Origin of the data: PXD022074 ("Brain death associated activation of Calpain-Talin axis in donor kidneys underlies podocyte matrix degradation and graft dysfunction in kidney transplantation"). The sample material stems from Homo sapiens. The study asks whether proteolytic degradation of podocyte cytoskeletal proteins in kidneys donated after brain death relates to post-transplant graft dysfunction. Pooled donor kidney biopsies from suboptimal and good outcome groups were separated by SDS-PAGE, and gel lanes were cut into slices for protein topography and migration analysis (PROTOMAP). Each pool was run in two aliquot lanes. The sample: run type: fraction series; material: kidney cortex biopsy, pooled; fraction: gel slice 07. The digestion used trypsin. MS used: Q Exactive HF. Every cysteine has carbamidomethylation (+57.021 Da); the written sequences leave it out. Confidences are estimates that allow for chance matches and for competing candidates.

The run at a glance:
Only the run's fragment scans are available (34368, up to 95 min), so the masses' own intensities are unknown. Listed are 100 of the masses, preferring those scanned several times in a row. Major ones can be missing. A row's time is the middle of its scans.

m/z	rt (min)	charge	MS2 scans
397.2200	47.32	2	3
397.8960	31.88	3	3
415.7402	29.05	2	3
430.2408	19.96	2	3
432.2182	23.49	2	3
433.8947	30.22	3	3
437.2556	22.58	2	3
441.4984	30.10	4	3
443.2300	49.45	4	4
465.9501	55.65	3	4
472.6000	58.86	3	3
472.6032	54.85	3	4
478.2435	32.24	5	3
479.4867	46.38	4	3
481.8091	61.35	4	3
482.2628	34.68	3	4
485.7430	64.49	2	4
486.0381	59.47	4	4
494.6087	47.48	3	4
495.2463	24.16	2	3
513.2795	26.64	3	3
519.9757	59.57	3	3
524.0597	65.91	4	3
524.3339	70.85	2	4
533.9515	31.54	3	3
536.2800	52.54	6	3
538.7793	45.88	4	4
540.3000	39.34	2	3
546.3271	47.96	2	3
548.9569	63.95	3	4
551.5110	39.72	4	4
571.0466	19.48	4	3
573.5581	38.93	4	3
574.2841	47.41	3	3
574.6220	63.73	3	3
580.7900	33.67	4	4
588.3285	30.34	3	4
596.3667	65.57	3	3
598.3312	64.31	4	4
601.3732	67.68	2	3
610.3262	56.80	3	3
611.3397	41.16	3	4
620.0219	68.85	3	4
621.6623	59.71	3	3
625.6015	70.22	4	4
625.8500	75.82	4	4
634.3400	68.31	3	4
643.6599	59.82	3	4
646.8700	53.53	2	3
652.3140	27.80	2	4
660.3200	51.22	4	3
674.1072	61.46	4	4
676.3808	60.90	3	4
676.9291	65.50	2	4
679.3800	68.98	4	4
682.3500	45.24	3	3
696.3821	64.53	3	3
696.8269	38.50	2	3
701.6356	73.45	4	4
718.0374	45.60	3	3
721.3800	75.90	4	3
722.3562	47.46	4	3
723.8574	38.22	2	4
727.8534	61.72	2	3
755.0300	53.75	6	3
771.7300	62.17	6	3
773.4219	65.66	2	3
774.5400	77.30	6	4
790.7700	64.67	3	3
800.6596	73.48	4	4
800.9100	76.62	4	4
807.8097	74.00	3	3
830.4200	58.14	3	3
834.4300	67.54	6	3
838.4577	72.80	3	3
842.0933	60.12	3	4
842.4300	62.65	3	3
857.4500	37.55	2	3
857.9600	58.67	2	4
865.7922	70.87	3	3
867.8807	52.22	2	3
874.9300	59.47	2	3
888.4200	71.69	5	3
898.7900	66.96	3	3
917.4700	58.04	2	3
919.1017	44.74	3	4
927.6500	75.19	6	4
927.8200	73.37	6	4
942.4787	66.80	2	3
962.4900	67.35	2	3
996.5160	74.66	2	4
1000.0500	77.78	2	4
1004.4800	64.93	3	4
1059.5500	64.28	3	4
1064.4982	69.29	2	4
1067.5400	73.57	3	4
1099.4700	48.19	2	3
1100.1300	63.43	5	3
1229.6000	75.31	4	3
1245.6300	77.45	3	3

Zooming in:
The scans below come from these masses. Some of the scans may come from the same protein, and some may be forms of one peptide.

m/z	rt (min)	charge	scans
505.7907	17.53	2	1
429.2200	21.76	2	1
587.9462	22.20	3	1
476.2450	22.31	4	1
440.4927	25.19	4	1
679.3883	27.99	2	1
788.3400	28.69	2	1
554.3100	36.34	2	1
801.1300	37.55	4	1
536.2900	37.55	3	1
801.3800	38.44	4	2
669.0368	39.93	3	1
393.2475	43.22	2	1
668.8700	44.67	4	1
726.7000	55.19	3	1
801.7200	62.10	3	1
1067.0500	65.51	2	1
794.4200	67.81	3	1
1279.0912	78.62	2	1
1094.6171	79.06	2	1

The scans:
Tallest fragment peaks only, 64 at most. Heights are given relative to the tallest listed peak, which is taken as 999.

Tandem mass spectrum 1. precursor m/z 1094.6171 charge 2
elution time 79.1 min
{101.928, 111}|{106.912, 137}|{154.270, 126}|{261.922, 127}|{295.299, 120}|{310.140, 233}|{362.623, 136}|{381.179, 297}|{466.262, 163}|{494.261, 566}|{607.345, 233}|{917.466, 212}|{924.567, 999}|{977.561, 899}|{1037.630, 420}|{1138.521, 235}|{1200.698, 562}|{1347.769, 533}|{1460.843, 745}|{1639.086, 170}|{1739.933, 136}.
Putative peptide: SFPPDAILFYIPQIVQALR, probability 90%
Source protein: Phosphatidylinositol 4-kinase alpha (PI4KA, P42356)
Ions assigned:
{101.928, 111} "none"|{106.912, 137} "none"|{154.270, 126} "none"|{261.922, 127} "none"|{295.299, 120} "none"|{310.140, 233} "int(PPD)"|{362.623, 136} "none"|{381.179, 297} "none"|{466.262, 163} "none"|{494.261, 566} "int(PPDAI)"|{607.345, 233} "none"|{917.466, 212} "none"|{924.567, 999} "y_8"|{977.561, 899} "y_17^2"|{1037.630, 420} "y_9"|{1138.521, 235} "none"|{1200.698, 562} "y_10"|{1347.769, 533} "y_11"|{1460.843, 745} "y_12"|{1639.086, 170} "none"|{1739.933, 136} "none".

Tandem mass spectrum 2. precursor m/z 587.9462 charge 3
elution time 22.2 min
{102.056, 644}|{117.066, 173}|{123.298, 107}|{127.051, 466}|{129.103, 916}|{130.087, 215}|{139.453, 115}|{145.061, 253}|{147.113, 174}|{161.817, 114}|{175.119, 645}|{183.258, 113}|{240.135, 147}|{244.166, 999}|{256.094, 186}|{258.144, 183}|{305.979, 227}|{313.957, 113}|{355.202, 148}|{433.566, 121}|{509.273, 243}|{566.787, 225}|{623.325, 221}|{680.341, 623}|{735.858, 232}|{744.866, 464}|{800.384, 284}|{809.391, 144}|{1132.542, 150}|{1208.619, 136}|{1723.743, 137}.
Putative peptide: GSEENLDEAREQKEK, probability 99%
Source protein: Alpha-adducin (ADD1, P35611)
Ions assigned:
{102.056, 644} "immonium E"|{117.066, 173} "a_2"|{123.298, 107} "none"|{127.051, 466} "b_2-H2O"|{129.103, 916} "y_1-H2O"|{130.087, 215} "y_1-NH3"|{139.453, 115} "none"|{145.061, 253} "b_2"|{147.113, 174} "y_1"|{161.817, 114} "none"|{175.119, 645} "none"|{183.258, 113} "none"|{240.135, 147} "none"|{244.166, 999} "none"|{256.094, 186} "b_3-H2O"|{258.144, 183} "y_2-H2O"|{305.979, 227} "none"|{313.957, 113} "none"|{355.202, 148} "none"|{433.566, 121} "none"|{509.273, 243} "y_8^2"|{566.787, 225} "y_9^2"|{623.325, 221} "y_10^2"|{680.341, 623} "y_11^2"|{735.858, 232} "y_12-H2O^2"|{744.866, 464} "y_12^2"|{800.384, 284} "y_13-H2O^2"|{809.391, 144} "y_13^2"|{1132.542, 150} "y_9"|{1208.619, 136} "none"|{1723.743, 137} "none".

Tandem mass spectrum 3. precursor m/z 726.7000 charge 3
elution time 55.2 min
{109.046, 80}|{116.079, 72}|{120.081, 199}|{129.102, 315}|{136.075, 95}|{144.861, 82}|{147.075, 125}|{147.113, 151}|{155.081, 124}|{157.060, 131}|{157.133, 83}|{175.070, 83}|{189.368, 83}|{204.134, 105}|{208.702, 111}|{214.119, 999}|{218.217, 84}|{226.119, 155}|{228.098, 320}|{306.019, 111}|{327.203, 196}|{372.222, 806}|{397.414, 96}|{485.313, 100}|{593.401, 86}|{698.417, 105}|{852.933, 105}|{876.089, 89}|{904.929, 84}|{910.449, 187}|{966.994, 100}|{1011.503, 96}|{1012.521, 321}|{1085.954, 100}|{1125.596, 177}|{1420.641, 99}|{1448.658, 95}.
Putative peptide: SSALDMENFRTEVNVLPGAK, probability 90%
Source protein: Inter-alpha-trypsin inhibitor heavy chain H2 (ITIH2, P19823)
Ions assigned:
{109.046, 80} "none"|{116.079, 72} "none"|{120.081, 199} "immonium F"|{129.102, 315} "y_1-H2O"|{136.075, 95} "none"|{144.861, 82} "none"|{147.075, 125} "a_2"|{147.113, 151} "y_1"|{155.081, 124} "none"|{157.060, 131} "b_2-H2O"|{157.133, 83} "none"|{175.070, 83} "b_2"|{189.368, 83} "none"|{204.134, 105} "none"|{208.702, 111} "none"|{214.119, 999} "none"|{218.217, 84} "none"|{226.119, 155} "int(PGA)"|{228.098, 320} "b_3-H2O"|{306.019, 111} "none"|{327.203, 196} "int(NVL)"|{372.222, 806} "y_4"|{397.414, 96} "none"|{485.313, 100} "y_5"|{593.401, 86} "none"|{698.417, 105} "y_7"|{852.933, 105} "y_15^2"|{876.089, 89} "none"|{904.929, 84} "none"|{910.449, 187} "y_16^2"|{966.994, 100} "y_17^2"|{1011.503, 96} "none"|{1012.521, 321} "none"|{1085.954, 100} "none"|{1125.596, 177} "none"|{1420.641, 99} "none"|{1448.658, 95} "none".

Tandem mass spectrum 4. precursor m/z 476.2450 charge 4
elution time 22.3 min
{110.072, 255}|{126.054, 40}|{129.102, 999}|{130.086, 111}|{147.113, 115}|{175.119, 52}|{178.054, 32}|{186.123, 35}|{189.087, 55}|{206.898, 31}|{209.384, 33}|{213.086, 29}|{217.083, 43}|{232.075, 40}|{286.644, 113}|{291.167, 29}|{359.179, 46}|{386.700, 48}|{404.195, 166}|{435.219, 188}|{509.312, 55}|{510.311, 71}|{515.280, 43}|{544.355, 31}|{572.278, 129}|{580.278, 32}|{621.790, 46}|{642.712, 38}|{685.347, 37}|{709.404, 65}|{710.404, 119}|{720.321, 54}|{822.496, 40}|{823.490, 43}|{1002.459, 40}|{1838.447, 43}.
Putative peptide: KESAVKQETESLHGSSGK, probability 90%
Source protein: Exocyst complex component 1 (EXOC1, Q9NV70)
Ions assigned:
{110.072, 255} "immonium H"|{126.054, 40} "none"|{129.102, 999} "y_1-H2O"|{130.086, 111} "y_1-NH3"|{147.113, 115} "y_1"|{175.119, 52} "none"|{178.054, 32} "none"|{186.123, 35} "y_2-H2O"|{189.087, 55} "none"|{206.898, 31} "none"|{209.384, 33} "none"|{213.086, 29} "none"|{217.083, 43} "none"|{232.075, 40} "none"|{286.644, 113} "y_6^2"|{291.167, 29} "y_3"|{359.179, 46} "none"|{386.700, 48} "y_8^2"|{404.195, 166} "none"|{435.219, 188} "y_5"|{509.312, 55} "none"|{510.311, 71} "none"|{515.280, 43} "b_5"|{544.355, 31} "none"|{572.278, 129} "y_6"|{580.278, 32} "none"|{621.790, 46} "y_12-NH3^2"|{642.712, 38} "none"|{685.347, 37} "y_13-H2O^2"|{709.404, 65} "none"|{710.404, 119} "none"|{720.321, 54} "none"|{822.496, 40} "none"|{823.490, 43} "none"|{1002.459, 40} "none"|{1838.447, 43} "none".

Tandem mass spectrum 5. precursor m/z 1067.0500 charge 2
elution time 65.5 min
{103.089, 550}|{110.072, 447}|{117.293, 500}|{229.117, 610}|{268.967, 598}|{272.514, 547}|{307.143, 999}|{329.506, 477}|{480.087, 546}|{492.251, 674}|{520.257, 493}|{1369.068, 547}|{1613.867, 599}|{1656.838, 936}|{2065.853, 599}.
Putative peptide: DIFTPNDERLLSIVNVCK, probability 60%
Source protein: Exocyst complex component 1 (EXOC1, Q9NV70), if the peptide is right
Ions assigned:
{103.089, 550} "none"|{110.072, 447} "none"|{117.293, 500} "none"|{229.117, 610} "b_2"|{268.967, 598} "none"|{272.514, 547} "none"|{307.143, 999} "y_2"|{329.506, 477} "none"|{480.087, 546} "none"|{492.251, 674} "none"|{520.257, 493} "y_4"|{1369.068, 547} "none"|{1613.867, 599} "b_14"|{1656.838, 936} "none"|{2065.853, 599} "none".

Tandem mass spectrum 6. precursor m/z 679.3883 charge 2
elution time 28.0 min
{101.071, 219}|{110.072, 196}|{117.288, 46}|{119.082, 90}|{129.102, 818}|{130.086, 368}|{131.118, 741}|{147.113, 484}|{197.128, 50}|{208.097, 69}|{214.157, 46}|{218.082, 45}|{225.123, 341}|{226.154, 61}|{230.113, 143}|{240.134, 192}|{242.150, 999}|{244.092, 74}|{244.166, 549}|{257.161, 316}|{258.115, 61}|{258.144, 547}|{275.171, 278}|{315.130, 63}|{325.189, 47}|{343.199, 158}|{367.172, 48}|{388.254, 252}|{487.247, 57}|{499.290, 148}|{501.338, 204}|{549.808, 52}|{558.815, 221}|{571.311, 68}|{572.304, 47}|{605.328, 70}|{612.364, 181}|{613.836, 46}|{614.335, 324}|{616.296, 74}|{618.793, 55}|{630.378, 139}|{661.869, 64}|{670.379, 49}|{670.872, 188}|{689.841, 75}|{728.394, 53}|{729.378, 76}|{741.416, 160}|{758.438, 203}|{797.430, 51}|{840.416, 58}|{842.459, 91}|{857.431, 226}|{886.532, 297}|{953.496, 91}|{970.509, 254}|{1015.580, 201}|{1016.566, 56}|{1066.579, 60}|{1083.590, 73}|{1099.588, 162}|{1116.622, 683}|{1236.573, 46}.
Putative peptide: LQTEKQELLQK, probability 99%
Source protein: General vesicular transport factor p115 (USO1, O60763)
Ions assigned:
{101.071, 219} "immonium Q"|{110.072, 196} "none"|{117.288, 46} "none"|{119.082, 90} "none"|{129.102, 818} "y_1-H2O"|{130.086, 368} "y_1-NH3"|{131.118, 741} "none"|{147.113, 484} "y_1"|{197.128, 50} "none"|{208.097, 69} "none"|{214.157, 46} "a_2"|{218.082, 45} "none"|{225.123, 341} "b_2-NH3"|{226.154, 61} "none"|{230.113, 143} "int(QT)"|{240.134, 192} "none"|{242.150, 999} "b_2"|{244.092, 74} "none"|{244.166, 549} "none"|{257.161, 316} "y_2-H2O"|{258.115, 61} "none"|{258.144, 547} "y_2-NH3"|{275.171, 278} "y_2"|{315.130, 63} "none"|{325.189, 47} "b_3-H2O"|{343.199, 158} "b_3"|{367.172, 48} "none"|{388.254, 252} "y_3"|{487.247, 57} "int(QTEK)"|{499.290, 148} "y_8-H2O^2"|{501.338, 204} "y_4"|{549.808, 52} "y_9-H2O^2"|{558.815, 221} "y_9^2"|{571.311, 68} "none"|{572.304, 47} "none"|{605.328, 70} "none"|{612.364, 181} "y_5-H2O"|{613.836, 46} "y_10-H2O^2"|{614.335, 324} "y_10-NH3^2"|{616.296, 74} "none"|{618.793, 55} "none"|{630.378, 139} "y_5"|{661.869, 64} "none"|{670.379, 49} "p-H2O^2"|{670.872, 188} "p-NH3^2"|{689.841, 75} "none"|{728.394, 53} "b_6"|{729.378, 76} "none"|{741.416, 160} "y_6-NH3"|{758.438, 203} "y_6"|{797.430, 51} "none"|{840.416, 58} "b_7-NH3"|{842.459, 91} "none"|{857.431, 226} "b_7"|{886.532, 297} "y_7"|{953.496, 91} "b_8-NH3"|{970.509, 254} "b_8"|{1015.580, 201} "y_8"|{1016.566, 56} "none"|{1066.579, 60} "b_9-NH3"|{1083.590, 73} "b_9"|{1099.588, 162} "y_9-NH3"|{1116.622, 683} "y_9"|{1236.573, 46} "none".

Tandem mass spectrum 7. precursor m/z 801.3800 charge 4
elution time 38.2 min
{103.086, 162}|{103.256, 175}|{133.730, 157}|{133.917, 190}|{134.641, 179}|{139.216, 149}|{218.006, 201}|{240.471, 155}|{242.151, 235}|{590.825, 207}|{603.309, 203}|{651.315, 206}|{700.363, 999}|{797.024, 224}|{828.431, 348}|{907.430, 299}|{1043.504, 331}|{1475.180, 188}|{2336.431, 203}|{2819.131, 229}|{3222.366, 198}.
Putative peptide: IQLGKDNQHQGSYSEGAQM(+15.99)N(+0.98)GIQPEEIGR at M+1, probability 40% / IQLGKDNQHQGSYSEGAQM(+15.99)NGIQPEEIGR at M+2, probability 15%
Source protein: General vesicular transport factor p115 (USO1, O60763), if the peptide is right
Ions assigned, assuming the first:
{103.086, 162} "none"|{103.256, 175} "none"|{133.730, 157} "none"|{133.917, 190} "none"|{134.641, 179} "none"|{139.216, 149} "none"|{218.006, 201} "none"|{240.471, 155} "none"|{242.151, 235} "b_2"|{590.825, 207} "none"|{603.309, 203} "y_5"|{651.315, 206} "none"|{700.363, 999} "y_6"|{797.024, 224} "none"|{828.431, 348} "y_7"|{907.430, 299} "b_17^2"|{1043.504, 331} "none"|{1475.180, 188} "none"|{2336.431, 203} "none"|{2819.131, 229} "none"|{3222.366, 198} "none".

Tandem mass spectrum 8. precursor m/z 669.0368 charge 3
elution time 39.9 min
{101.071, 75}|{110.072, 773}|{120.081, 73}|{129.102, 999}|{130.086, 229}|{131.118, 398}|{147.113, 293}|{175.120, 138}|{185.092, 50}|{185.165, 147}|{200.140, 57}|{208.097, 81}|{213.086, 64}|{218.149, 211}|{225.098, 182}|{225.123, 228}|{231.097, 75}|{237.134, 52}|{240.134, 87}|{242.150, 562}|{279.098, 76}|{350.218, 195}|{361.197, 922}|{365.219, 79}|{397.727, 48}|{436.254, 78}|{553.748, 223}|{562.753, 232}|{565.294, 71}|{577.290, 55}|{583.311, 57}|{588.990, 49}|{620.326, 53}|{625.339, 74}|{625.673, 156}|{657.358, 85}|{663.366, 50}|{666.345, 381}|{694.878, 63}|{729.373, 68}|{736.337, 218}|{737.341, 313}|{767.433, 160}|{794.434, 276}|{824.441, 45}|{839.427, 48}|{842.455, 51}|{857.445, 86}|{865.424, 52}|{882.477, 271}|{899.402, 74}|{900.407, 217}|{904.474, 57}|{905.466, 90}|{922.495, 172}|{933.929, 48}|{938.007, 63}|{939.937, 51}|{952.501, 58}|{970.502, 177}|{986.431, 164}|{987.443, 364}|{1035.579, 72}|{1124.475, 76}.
Compared with scan 6, the neutral mass is about 647.33 Da heavier. Recurring here: scan 6's b_2, b_7 and y_1. Moved by the same mass, divided by the ion's charge: that scan's y_2 to 922.495 (y_8 here), y_3 to 1035.579 (y_9 here), y_9^2 to 882.477 (y_15^2 here).
Putative peptide: LQTEKQELLQKTEAFAK, probability 99%
Source protein: General vesicular transport factor p115 (USO1, O60763)
Ions assigned:
{101.071, 75} "immonium Q"|{110.072, 773} "none"|{120.081, 73} "immonium F"|{129.102, 999} "y_1-H2O"|{130.086, 229} "y_1-NH3"|{131.118, 398} "none"|{147.113, 293} "y_1"|{175.120, 138} "none"|{185.092, 50} "none"|{185.165, 147} "none"|{200.140, 57} "y_2-H2O"|{208.097, 81} "none"|{213.086, 64} "none"|{218.149, 211} "y_2"|{225.098, 182} "none"|{225.123, 228} "b_2-NH3"|{231.097, 75} "none"|{237.134, 52} "none"|{240.134, 87} "none"|{242.150, 562} "b_2"|{279.098, 76} "none"|{350.218, 195} "none"|{361.197, 922} "none"|{365.219, 79} "y_3"|{397.727, 48} "y_7^2"|{436.254, 78} "y_4"|{553.748, 223} "none"|{562.753, 232} "none"|{565.294, 71} "y_5"|{577.290, 55} "none"|{583.311, 57} "b_5-NH3"|{588.990, 49} "none"|{620.326, 53} "none"|{625.339, 74} "none"|{625.673, 156} "none"|{657.358, 85} "none"|{663.366, 50} "p-NH3^3"|{666.345, 381} "y_6"|{694.878, 63} "y_12-NH3^2"|{729.373, 68} "none"|{736.337, 218} "none"|{737.341, 313} "none"|{767.433, 160} "y_13^2"|{794.434, 276} "y_7"|{824.441, 45} "none"|{839.427, 48} "b_7-H2O"|{842.455, 51} "none"|{857.445, 86} "b_7"|{865.424, 52} "none"|{882.477, 271} "y_15^2"|{899.402, 74} "none"|{900.407, 217} "none"|{904.474, 57} "y_8-H2O"|{905.466, 90} "y_8-NH3"|{922.495, 172} "y_8"|{933.929, 48} "none"|{938.007, 63} "y_16-NH3^2"|{939.937, 51} "none"|{952.501, 58} "b_8-H2O"|{970.502, 177} "none"|{986.431, 164} "none"|{987.443, 364} "none"|{1035.579, 72} "y_9"|{1124.475, 76} "none".
Probable second peptide in the scan: LVHSYPYDWR [z=2] - 175.120 (y_1); 350.218 (b_3); 361.197 (y_2); 736.337 (y_5); 899.402 (y_6); 986.431 (y_7)

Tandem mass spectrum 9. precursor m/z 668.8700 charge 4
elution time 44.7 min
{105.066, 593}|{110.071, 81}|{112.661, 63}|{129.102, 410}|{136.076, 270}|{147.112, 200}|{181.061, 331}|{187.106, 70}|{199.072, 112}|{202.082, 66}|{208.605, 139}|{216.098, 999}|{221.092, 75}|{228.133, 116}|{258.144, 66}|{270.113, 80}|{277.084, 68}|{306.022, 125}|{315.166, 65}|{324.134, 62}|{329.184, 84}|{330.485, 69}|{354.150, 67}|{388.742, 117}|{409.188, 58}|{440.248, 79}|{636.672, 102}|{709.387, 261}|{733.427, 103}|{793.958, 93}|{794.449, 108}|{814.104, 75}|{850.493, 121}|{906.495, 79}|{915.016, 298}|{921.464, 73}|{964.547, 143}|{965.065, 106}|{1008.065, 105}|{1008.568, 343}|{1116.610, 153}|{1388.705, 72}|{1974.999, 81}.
Putative peptide: SQLNSQSVEITKLQTEKQELLQK, probability 90%
Source protein: General vesicular transport factor p115 (USO1, O60763)
Ions assigned:
{105.066, 593} "none"|{110.071, 81} "none"|{112.661, 63} "none"|{129.102, 410} "y_1-H2O"|{136.076, 270} "none"|{147.112, 200} "y_1"|{181.061, 331} "none"|{187.106, 70} "none"|{199.072, 112} "b_2-NH3"|{202.082, 66} "none"|{208.605, 139} "none"|{216.098, 999} "b_2"|{221.092, 75} "none"|{228.133, 116} "none"|{258.144, 66} "y_2-NH3"|{270.113, 80} "none"|{277.084, 68} "none"|{306.022, 125} "none"|{315.166, 65} "int(LNS)"|{324.134, 62} "none"|{329.184, 84} "b_3"|{330.485, 69} "none"|{354.150, 67} "none"|{388.742, 117} "none"|{409.188, 58} "none"|{440.248, 79} "none"|{636.672, 102} "none"|{709.387, 261} "none"|{733.427, 103} "none"|{793.958, 93} "y_13^2"|{794.449, 108} "none"|{814.104, 75} "none"|{850.493, 121} "y_14^2"|{906.495, 79} "y_15-NH3^2"|{915.016, 298} "y_15^2"|{921.464, 73} "none"|{964.547, 143} "y_16^2"|{965.065, 106} "none"|{1008.065, 105} "y_17^2"|{1008.568, 343} "none"|{1116.610, 153} "y_9"|{1388.705, 72} "none"|{1974.999, 81} "none".

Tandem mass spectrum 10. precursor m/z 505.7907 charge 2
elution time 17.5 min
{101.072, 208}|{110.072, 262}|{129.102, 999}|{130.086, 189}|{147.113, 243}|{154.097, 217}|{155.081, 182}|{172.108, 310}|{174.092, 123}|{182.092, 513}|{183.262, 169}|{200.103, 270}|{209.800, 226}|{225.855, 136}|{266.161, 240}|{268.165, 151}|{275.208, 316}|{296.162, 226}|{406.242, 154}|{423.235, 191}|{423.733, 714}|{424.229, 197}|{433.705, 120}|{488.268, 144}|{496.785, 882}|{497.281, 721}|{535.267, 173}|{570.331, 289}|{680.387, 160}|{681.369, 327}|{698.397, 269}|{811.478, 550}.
Putative peptide: QAIQASHKK, probability 99%
Source protein: Complement component C6 (C6, P13671)
Ions assigned:
{101.072, 208} "a_1"|{110.072, 262} "immonium H"|{129.102, 999} "y_1-H2O"|{130.086, 189} "y_1-NH3"|{147.113, 243} "y_1"|{154.097, 217} "none"|{155.081, 182} "none"|{172.108, 310} "a_2"|{174.092, 123} "none"|{182.092, 513} "b_2-H2O"|{183.262, 169} "none"|{200.103, 270} "b_2"|{209.800, 226} "none"|{225.855, 136} "none"|{266.161, 240} "int(HK)"|{268.165, 151} "none"|{275.208, 316} "y_2"|{296.162, 226} "b_3-NH3"|{406.242, 154} "y_7^2"|{423.235, 191} "b_4-H2O"|{423.733, 714} "b_8-H2O^2"|{424.229, 197} "b_8-NH3^2"|{433.705, 120} "none"|{488.268, 144} "none"|{496.785, 882} "p-H2O^2"|{497.281, 721} "p-NH3^2"|{535.267, 173} "none"|{570.331, 289} "y_5"|{680.387, 160} "y_6-H2O"|{681.369, 327} "y_6-NH3"|{698.397, 269} "y_6"|{811.478, 550} "y_7".

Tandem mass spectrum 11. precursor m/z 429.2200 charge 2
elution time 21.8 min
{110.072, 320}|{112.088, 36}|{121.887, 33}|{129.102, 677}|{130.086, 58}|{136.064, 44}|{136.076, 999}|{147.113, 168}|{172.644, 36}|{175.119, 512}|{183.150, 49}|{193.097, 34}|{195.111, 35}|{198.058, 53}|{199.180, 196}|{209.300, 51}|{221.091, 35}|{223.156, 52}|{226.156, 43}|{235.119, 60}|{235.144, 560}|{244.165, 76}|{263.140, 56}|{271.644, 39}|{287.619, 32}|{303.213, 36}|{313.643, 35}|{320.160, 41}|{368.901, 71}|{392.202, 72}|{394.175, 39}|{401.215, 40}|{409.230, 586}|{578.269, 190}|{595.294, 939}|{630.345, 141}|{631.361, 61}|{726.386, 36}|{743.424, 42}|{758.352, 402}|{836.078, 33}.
Putative peptide: VYGEPHR, probability 90%
Source protein: Protein transport protein Sec24A (SEC24A, O95486)
Ions assigned:
{110.072, 320} "immonium H"|{112.088, 36} "immonium R-NH3"|{121.887, 33} "none"|{129.102, 677} "none"|{130.086, 58} "none"|{136.064, 44} "none"|{136.076, 999} "immonium Y"|{147.113, 168} "none"|{172.644, 36} "none"|{175.119, 512} "y_1"|{183.150, 49} "none"|{193.097, 34} "int(YG-CO)"|{195.111, 35} "none"|{198.058, 53} "none"|{199.180, 196} "none"|{209.300, 51} "none"|{221.091, 35} "int(YG)"|{223.156, 52} "none"|{226.156, 43} "none"|{235.119, 60} "int(PH)"|{235.144, 560} "a_2"|{244.165, 76} "none"|{263.140, 56} "b_2"|{271.644, 39} "none"|{287.619, 32} "none"|{303.213, 36} "none"|{313.643, 35} "none"|{320.160, 41} "b_3"|{368.901, 71} "none"|{392.202, 72} "y_3-NH3"|{394.175, 39} "none"|{401.215, 40} "none"|{409.230, 586} "y_3"|{578.269, 190} "y_5-NH3"|{595.294, 939} "y_5"|{630.345, 141} "none"|{631.361, 61} "none"|{726.386, 36} "none"|{743.424, 42} "none"|{758.352, 402} "y_6"|{836.078, 33} "none".

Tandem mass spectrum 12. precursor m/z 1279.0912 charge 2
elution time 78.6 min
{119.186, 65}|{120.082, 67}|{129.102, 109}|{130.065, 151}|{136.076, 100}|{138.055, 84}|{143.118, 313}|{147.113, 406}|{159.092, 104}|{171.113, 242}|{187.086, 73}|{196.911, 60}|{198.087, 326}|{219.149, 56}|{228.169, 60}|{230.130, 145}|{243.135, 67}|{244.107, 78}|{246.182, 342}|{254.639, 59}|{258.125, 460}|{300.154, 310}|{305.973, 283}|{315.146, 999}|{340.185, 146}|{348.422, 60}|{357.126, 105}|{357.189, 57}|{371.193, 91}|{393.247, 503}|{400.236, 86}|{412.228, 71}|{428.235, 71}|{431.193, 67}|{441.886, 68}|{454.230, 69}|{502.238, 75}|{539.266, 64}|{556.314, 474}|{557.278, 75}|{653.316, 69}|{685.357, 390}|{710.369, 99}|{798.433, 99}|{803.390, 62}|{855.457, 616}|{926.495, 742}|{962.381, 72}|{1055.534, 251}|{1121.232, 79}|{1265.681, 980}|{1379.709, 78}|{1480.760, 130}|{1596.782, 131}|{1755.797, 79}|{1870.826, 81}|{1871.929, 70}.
Putative peptide: AWGLEMNCDTNPLEAGLEYFVK, probability 99%
Source protein: Dimethylglycine dehydrogenase, mitochondrial (DMGDH, Q9UI17)
Ions assigned:
{119.186, 65} "none"|{120.082, 67} "immonium F"|{129.102, 109} "y_1-H2O"|{130.065, 151} "none"|{136.076, 100} "immonium Y"|{138.055, 84} "none"|{143.118, 313} "int(GL-CO)"|{147.113, 406} "y_1"|{159.092, 104} "immonium W"|{171.113, 242} "int(GL)"|{187.086, 73} "none"|{196.911, 60} "none"|{198.087, 326} "none"|{219.149, 56} "none"|{228.169, 60} "y_2-H2O"|{230.130, 145} "a_2"|{243.135, 67} "int(LE)"|{244.107, 78} "int(WG)"|{246.182, 342} "y_2"|{254.639, 59} "none"|{258.125, 460} "b_2"|{300.154, 310} "int(GLE)"|{305.973, 283} "none"|{315.146, 999} "b_3"|{340.185, 146} "int(PLE)"|{348.422, 60} "none"|{357.126, 105} "none"|{357.189, 57} "int(WGL)"|{371.193, 91} "int(LEAG)"|{393.247, 503} "y_3"|{400.236, 86} "a_4"|{412.228, 71} "none"|{428.235, 71} "b_4"|{431.193, 67} "int(GLEM)"|{441.886, 68} "none"|{454.230, 69} "int(NPLE)"|{502.238, 75} "none"|{539.266, 64} "b_5-H2O"|{556.314, 474} "y_4"|{557.278, 75} "b_5"|{653.316, 69} "none"|{685.357, 390} "y_5"|{710.369, 99} "none"|{798.433, 99} "y_6"|{803.390, 62} "none"|{855.457, 616} "y_7"|{926.495, 742} "y_8"|{962.381, 72} "b_8"|{1055.534, 251} "y_9"|{1121.232, 79} "none"|{1265.681, 980} "y_11"|{1379.709, 78} "y_12"|{1480.760, 130} "y_13"|{1596.782, 131} "none"|{1755.797, 79} "y_15"|{1870.826, 81} "none"|{1871.929, 70} "none".

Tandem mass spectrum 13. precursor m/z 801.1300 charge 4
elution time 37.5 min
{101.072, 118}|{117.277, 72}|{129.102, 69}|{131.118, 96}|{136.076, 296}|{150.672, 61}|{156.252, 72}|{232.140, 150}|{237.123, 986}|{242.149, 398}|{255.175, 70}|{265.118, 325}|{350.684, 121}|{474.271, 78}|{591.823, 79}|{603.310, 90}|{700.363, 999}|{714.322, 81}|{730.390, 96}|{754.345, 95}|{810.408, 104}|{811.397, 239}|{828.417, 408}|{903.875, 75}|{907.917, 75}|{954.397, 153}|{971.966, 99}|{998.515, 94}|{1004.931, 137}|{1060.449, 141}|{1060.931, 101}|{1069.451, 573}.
Putative peptide: IQLGKDN(+0.98)QHQGSYSEGAQM(+15.99)NGIQPEEIGR, probability 25% / IQLGKDNQHQGSYSEGAQM(+15.99)N(+0.98)GIQPEEIGR, probability 25% / IQLGKDNQHQGSYSEGAQM(+15.99)NGIQPEEIGR at M+1, probability 15% / IQLGKDNQHQ(+0.98)GSYSEGAQM(+15.99)NGIQPEEIGR, probability 5%
Source protein: General vesicular transport factor p115 (USO1, O60763), if the peptide is right
Ions assigned, assuming the first:
{101.072, 118} "immonium Q"|{117.277, 72} "none"|{129.102, 69} "none"|{131.118, 96} "none"|{136.076, 296} "immonium Y"|{150.672, 61} "none"|{156.252, 72} "none"|{232.140, 150} "y_2"|{237.123, 986} "none"|{242.149, 398} "b_2"|{255.175, 70} "none"|{265.118, 325} "none"|{350.684, 121} "y_6^2"|{474.271, 78} "y_4"|{591.823, 79} "none"|{603.310, 90} "y_5"|{700.363, 999} "y_6"|{714.322, 81} "none"|{730.390, 96} "none"|{754.345, 95} "b_21^3"|{810.408, 104} "y_7-H2O"|{811.397, 239} "y_7-NH3"|{828.417, 408} "y_7"|{903.875, 75} "none"|{907.917, 75} "b_17^2"|{954.397, 153} "none"|{971.966, 99} "none"|{998.515, 94} "y_9"|{1004.931, 137} "none"|{1060.449, 141} "none"|{1060.931, 101} "none"|{1069.451, 573} "none".

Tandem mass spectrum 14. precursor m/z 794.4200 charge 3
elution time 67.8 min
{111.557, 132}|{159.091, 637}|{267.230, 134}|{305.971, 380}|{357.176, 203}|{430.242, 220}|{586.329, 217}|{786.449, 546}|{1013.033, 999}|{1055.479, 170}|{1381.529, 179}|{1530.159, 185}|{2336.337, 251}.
Putative peptide: AGLDPDLETRDIWLSLGVPASR, probability 60%
Source protein: Alanine--tRNA ligase, mitochondrial (AARS2, Q5JTZ9), if the peptide is right
Ions assigned:
{111.557, 132} "none"|{159.091, 637} "immonium W"|{267.230, 134} "none"|{305.971, 380} "none"|{357.176, 203} "b_4"|{430.242, 220} "y_4"|{586.329, 217} "y_6"|{786.449, 546} "y_8"|{1013.033, 999} "y_18^2"|{1055.479, 170} "none"|{1381.529, 179} "none"|{1530.159, 185} "none"|{2336.337, 251} "none".

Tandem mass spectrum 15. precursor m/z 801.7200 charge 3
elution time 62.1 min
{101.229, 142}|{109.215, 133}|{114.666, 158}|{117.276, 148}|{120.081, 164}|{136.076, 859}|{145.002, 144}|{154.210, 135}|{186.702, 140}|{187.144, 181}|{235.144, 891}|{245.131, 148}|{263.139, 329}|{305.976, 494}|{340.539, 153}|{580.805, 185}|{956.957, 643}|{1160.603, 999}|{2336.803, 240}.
Putative peptide: VYIDPFTYEDPNEAVREFAK, probability 60%
Source protein: Ephrin type-B receptor 4 (EPHB4, P54760) (or a close relative), if the peptide is right
Ions assigned:
{101.229, 142} "none"|{109.215, 133} "none"|{114.666, 158} "none"|{117.276, 148} "none"|{120.081, 164} "immonium F"|{136.076, 859} "immonium Y"|{145.002, 144} "none"|{154.210, 135} "none"|{186.702, 140} "none"|{187.144, 181} "none"|{235.144, 891} "a_2"|{245.131, 148} "b_2-H2O"|{263.139, 329} "b_2"|{305.976, 494} "none"|{340.539, 153} "none"|{580.805, 185} "y_10^2"|{956.957, 643} "y_16^2"|{1160.603, 999} "y_10"|{2336.803, 240} "none".

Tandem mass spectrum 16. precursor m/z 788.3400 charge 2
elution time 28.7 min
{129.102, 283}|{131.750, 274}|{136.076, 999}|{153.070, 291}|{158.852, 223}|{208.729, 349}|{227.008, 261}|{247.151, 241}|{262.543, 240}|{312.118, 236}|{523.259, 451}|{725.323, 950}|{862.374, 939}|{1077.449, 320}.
Putative peptide: FSYTSQHSDYGQR, probability 90%
Source protein: Kin of IRRE-like protein 1 (KIRREL1, Q96J84)
Ions assigned:
{129.102, 283} "none"|{131.750, 274} "none"|{136.076, 999} "immonium Y"|{153.070, 291} "none"|{158.852, 223} "none"|{208.729, 349} "none"|{227.008, 261} "none"|{247.151, 241} "none"|{262.543, 240} "none"|{312.118, 236} "none"|{523.259, 451} "y_4"|{725.323, 950} "y_6"|{862.374, 939} "y_7"|{1077.449, 320} "none".

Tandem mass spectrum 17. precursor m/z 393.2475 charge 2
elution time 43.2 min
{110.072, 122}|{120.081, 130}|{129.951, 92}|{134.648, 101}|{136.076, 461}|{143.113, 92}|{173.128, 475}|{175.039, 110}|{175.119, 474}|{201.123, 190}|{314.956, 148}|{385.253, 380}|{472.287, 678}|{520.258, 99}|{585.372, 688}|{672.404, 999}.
Putative peptide: LSLSPLR, probability 99%
Source protein: Microtubule-associated protein 1S (MAP1S, Q66K74)
Ions assigned:
{110.072, 122} "none"|{120.081, 130} "none"|{129.951, 92} "none"|{134.648, 101} "none"|{136.076, 461} "none"|{143.113, 92} "none"|{173.128, 475} "a_2"|{175.039, 110} "none"|{175.119, 474} "y_1"|{201.123, 190} "b_2"|{314.956, 148} "none"|{385.253, 380} "y_3"|{472.287, 678} "y_4"|{520.258, 99} "none"|{585.372, 688} "y_5"|{672.404, 999} "y_6".

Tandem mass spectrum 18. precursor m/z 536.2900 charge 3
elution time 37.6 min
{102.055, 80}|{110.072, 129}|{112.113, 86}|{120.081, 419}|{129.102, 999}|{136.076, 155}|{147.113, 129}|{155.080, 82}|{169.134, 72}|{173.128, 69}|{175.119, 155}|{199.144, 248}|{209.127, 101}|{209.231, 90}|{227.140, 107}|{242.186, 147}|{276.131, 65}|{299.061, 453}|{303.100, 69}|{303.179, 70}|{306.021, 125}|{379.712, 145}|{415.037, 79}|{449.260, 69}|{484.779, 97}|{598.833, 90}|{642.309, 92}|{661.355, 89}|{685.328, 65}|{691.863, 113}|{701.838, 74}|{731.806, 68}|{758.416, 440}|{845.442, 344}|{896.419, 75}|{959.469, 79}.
Putative peptide: KLMSLANSSEGKVDK, probability 90%
Source protein: Thyroid receptor-interacting protein 11 (TRIP11, Q15643)
Ions assigned:
{102.055, 80} "immonium E"|{110.072, 129} "none"|{112.113, 86} "none"|{120.081, 419} "none"|{129.102, 999} "y_1-H2O"|{136.076, 155} "none"|{147.113, 129} "y_1"|{155.080, 82} "none"|{169.134, 72} "none"|{173.128, 69} "none"|{175.119, 155} "none"|{199.144, 248} "none"|{209.127, 101} "none"|{209.231, 90} "none"|{227.140, 107} "none"|{242.186, 147} "b_2"|{276.131, 65} "none"|{299.061, 453} "none"|{303.100, 69} "none"|{303.179, 70} "none"|{306.021, 125} "none"|{379.712, 145} "b_7^2"|{415.037, 79} "none"|{449.260, 69} "none"|{484.779, 97} "none"|{598.833, 90} "none"|{642.309, 92} "none"|{661.355, 89} "none"|{685.328, 65} "none"|{691.863, 113} "none"|{701.838, 74} "none"|{731.806, 68} "none"|{758.416, 440} "b_7"|{845.442, 344} "b_8"|{896.419, 75} "none"|{959.469, 79} "none".

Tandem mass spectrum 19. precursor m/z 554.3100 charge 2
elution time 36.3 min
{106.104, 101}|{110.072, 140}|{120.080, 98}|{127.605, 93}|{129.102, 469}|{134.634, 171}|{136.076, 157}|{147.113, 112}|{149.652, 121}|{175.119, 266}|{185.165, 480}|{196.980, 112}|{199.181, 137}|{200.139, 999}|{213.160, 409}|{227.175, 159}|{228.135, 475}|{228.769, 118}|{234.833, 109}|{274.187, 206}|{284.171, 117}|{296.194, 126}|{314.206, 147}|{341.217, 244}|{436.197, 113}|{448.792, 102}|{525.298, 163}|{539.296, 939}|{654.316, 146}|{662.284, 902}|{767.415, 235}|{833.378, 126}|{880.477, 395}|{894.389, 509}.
Putative peptide: NLLLDPASHK, probability 99%
Source protein: Microtubule-associated protein 1S (MAP1S, Q66K74)
Ions assigned:
{106.104, 101} "none"|{110.072, 140} "immonium H"|{120.080, 98} "none"|{127.605, 93} "none"|{129.102, 469} "y_1-H2O"|{134.634, 171} "none"|{136.076, 157} "none"|{147.113, 112} "y_1"|{149.652, 121} "none"|{175.119, 266} "none"|{185.165, 480} "none"|{196.980, 112} "none"|{199.181, 137} "int(LL-CO)"|{200.139, 999} "a_2"|{213.160, 409} "none"|{227.175, 159} "int(LL)"|{228.135, 475} "b_2"|{228.769, 118} "none"|{234.833, 109} "none"|{274.187, 206} "none"|{284.171, 117} "y_2"|{296.194, 126} "none"|{314.206, 147} "none"|{341.217, 244} "b_3"|{436.197, 113} "none"|{448.792, 102} "none"|{525.298, 163} "none"|{539.296, 939} "y_5"|{654.316, 146} "y_6"|{662.284, 902} "none"|{767.415, 235} "y_7"|{833.378, 126} "none"|{880.477, 395} "y_8"|{894.389, 509} "none".

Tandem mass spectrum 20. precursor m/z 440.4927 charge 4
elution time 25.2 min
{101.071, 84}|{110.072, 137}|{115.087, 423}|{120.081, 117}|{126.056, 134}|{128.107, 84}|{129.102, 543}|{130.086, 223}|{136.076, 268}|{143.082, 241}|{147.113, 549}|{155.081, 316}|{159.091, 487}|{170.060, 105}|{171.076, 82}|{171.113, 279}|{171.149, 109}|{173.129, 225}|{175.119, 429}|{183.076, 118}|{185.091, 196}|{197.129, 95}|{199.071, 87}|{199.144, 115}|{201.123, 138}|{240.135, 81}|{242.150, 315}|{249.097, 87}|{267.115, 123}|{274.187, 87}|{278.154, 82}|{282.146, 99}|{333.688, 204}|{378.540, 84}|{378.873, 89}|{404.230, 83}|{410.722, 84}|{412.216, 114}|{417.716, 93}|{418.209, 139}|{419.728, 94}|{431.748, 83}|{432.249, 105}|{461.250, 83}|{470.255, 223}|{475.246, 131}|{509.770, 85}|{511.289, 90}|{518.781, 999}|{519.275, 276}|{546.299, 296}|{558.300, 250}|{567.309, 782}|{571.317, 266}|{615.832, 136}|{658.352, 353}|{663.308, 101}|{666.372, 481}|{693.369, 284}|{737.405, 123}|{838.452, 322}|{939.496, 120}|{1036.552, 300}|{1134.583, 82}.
Putative peptide: AAVVTSPPPTTAPHKER, probability 99%
Source protein: Alpha-adducin (ADD1, P35611)
Ions assigned:
{101.071, 84} "none"|{110.072, 137} "immonium H"|{115.087, 423} "a_2"|{120.081, 117} "none"|{126.056, 134} "none"|{128.107, 84} "none"|{129.102, 543} "none"|{130.086, 223} "none"|{136.076, 268} "none"|{143.082, 241} "b_2"|{147.113, 549} "none"|{155.081, 316} "none"|{159.091, 487} "none"|{170.060, 105} "none"|{171.076, 82} "none"|{171.113, 279} "int(AV)"|{171.149, 109} "int(VV-CO)"|{173.129, 225} "int(VT-CO)"|{175.119, 429} "y_1"|{183.076, 118} "none"|{185.091, 196} "int(SP)"|{197.129, 95} "none"|{199.071, 87} "none"|{199.144, 115} "int(VV)"|{201.123, 138} "int(VT)"|{240.135, 81} "none"|{242.150, 315} "b_3"|{249.097, 87} "none"|{267.115, 123} "none"|{274.187, 87} "none"|{278.154, 82} "none"|{282.146, 99} "int(SPP)"|{333.688, 204} "y_5^2"|{378.540, 84} "y_10^3"|{378.873, 89} "y_10^3 isotope"|{404.230, 83} "none"|{410.722, 84} "y_7-H2O^2"|{412.216, 114} "none"|{417.716, 93} "none"|{418.209, 139} "none"|{419.728, 94} "y_7^2"|{431.748, 83} "none"|{432.249, 105} "none"|{461.250, 83} "y_8-H2O^2"|{470.255, 223} "y_8^2"|{475.246, 131} "none"|{509.770, 85} "y_9-H2O^2"|{511.289, 90} "b_6-H2O"|{518.781, 999} "y_9^2"|{519.275, 276} "none"|{546.299, 296} "none"|{558.300, 250} "y_10-H2O^2"|{567.309, 782} "y_10^2"|{571.317, 266} "none"|{615.832, 136} "y_11^2"|{658.352, 353} "none"|{663.308, 101} "none"|{666.372, 481} "y_5"|{693.369, 284} "none"|{737.405, 123} "y_6"|{838.452, 322} "y_7"|{939.496, 120} "y_8"|{1036.552, 300} "y_9"|{1134.583, 82} "none".

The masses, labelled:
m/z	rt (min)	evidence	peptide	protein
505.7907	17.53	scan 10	QAIQASHKK	C6
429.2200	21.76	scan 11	VYGEPHR	SEC24A
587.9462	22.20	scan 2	GSEENLDEAREQKEK	ADD1
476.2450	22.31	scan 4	KESAVKQETESLHGSSGK	EXOC1
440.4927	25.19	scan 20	AAVVTSPPPTTAPHKER	ADD1
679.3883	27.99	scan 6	LQTEKQELLQK	USO1
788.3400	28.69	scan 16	FSYTSQHSDYGQR	KIRREL1
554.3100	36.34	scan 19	NLLLDPASHK	MAP1S
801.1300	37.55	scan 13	IQLGKDN(+0.98)QHQGSYSEGAQM(+15.99)NGIQPEEIGR (only a guess)	USO1, if the peptide is right
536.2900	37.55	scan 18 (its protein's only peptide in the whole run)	KLMSLANSSEGKVDK	TRIP11 (rests on one peptide)
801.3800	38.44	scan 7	IQLGKDNQHQGSYSEGAQM(+15.99)N(+0.98)GIQPEEIGR at M+1 (only a guess)	USO1, if the peptide is right
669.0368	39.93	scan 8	LQTEKQELLQKTEAFAK	USO1
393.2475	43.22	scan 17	LSLSPLR	MAP1S
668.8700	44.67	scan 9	SQLNSQSVEITKLQTEKQELLQK	USO1
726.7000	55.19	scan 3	SSALDMENFRTEVNVLPGAK	ITIH2
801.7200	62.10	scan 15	VYIDPFTYEDPNEAVREFAK (uncertain)	EPHB4 (or a close relative), if the peptide is right
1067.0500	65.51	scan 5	DIFTPNDERLLSIVNVCK (uncertain)	EXOC1, if the peptide is right
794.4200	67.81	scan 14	AGLDPDLETRDIWLSLGVPASR (uncertain)	AARS2, if the peptide is right
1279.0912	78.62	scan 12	AWGLEMNCDTNPLEAGLEYFVK	DMGDH
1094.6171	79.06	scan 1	SFPPDAILFYIPQIVQALR	PI4KA

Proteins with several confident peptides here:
- Scans 2 and 20: 2 peptides of Alpha-adducin (ADD1, P35611). These scans cover residues 7-23 and 585-599 of its 737 residues.
- Scans 6, 8 and 9: 3 peptides of General vesicular transport factor p115 (USO1, O60763). These scans cover residues 799-827 of its 962 residues. Scans 7 and 13 may belong here too.
- Scans 17 and 19: 2 peptides of Microtubule-associated protein 1S (MAP1S, Q66K74). These scans cover residues 104-113 and 654-660 of its 1059 residues.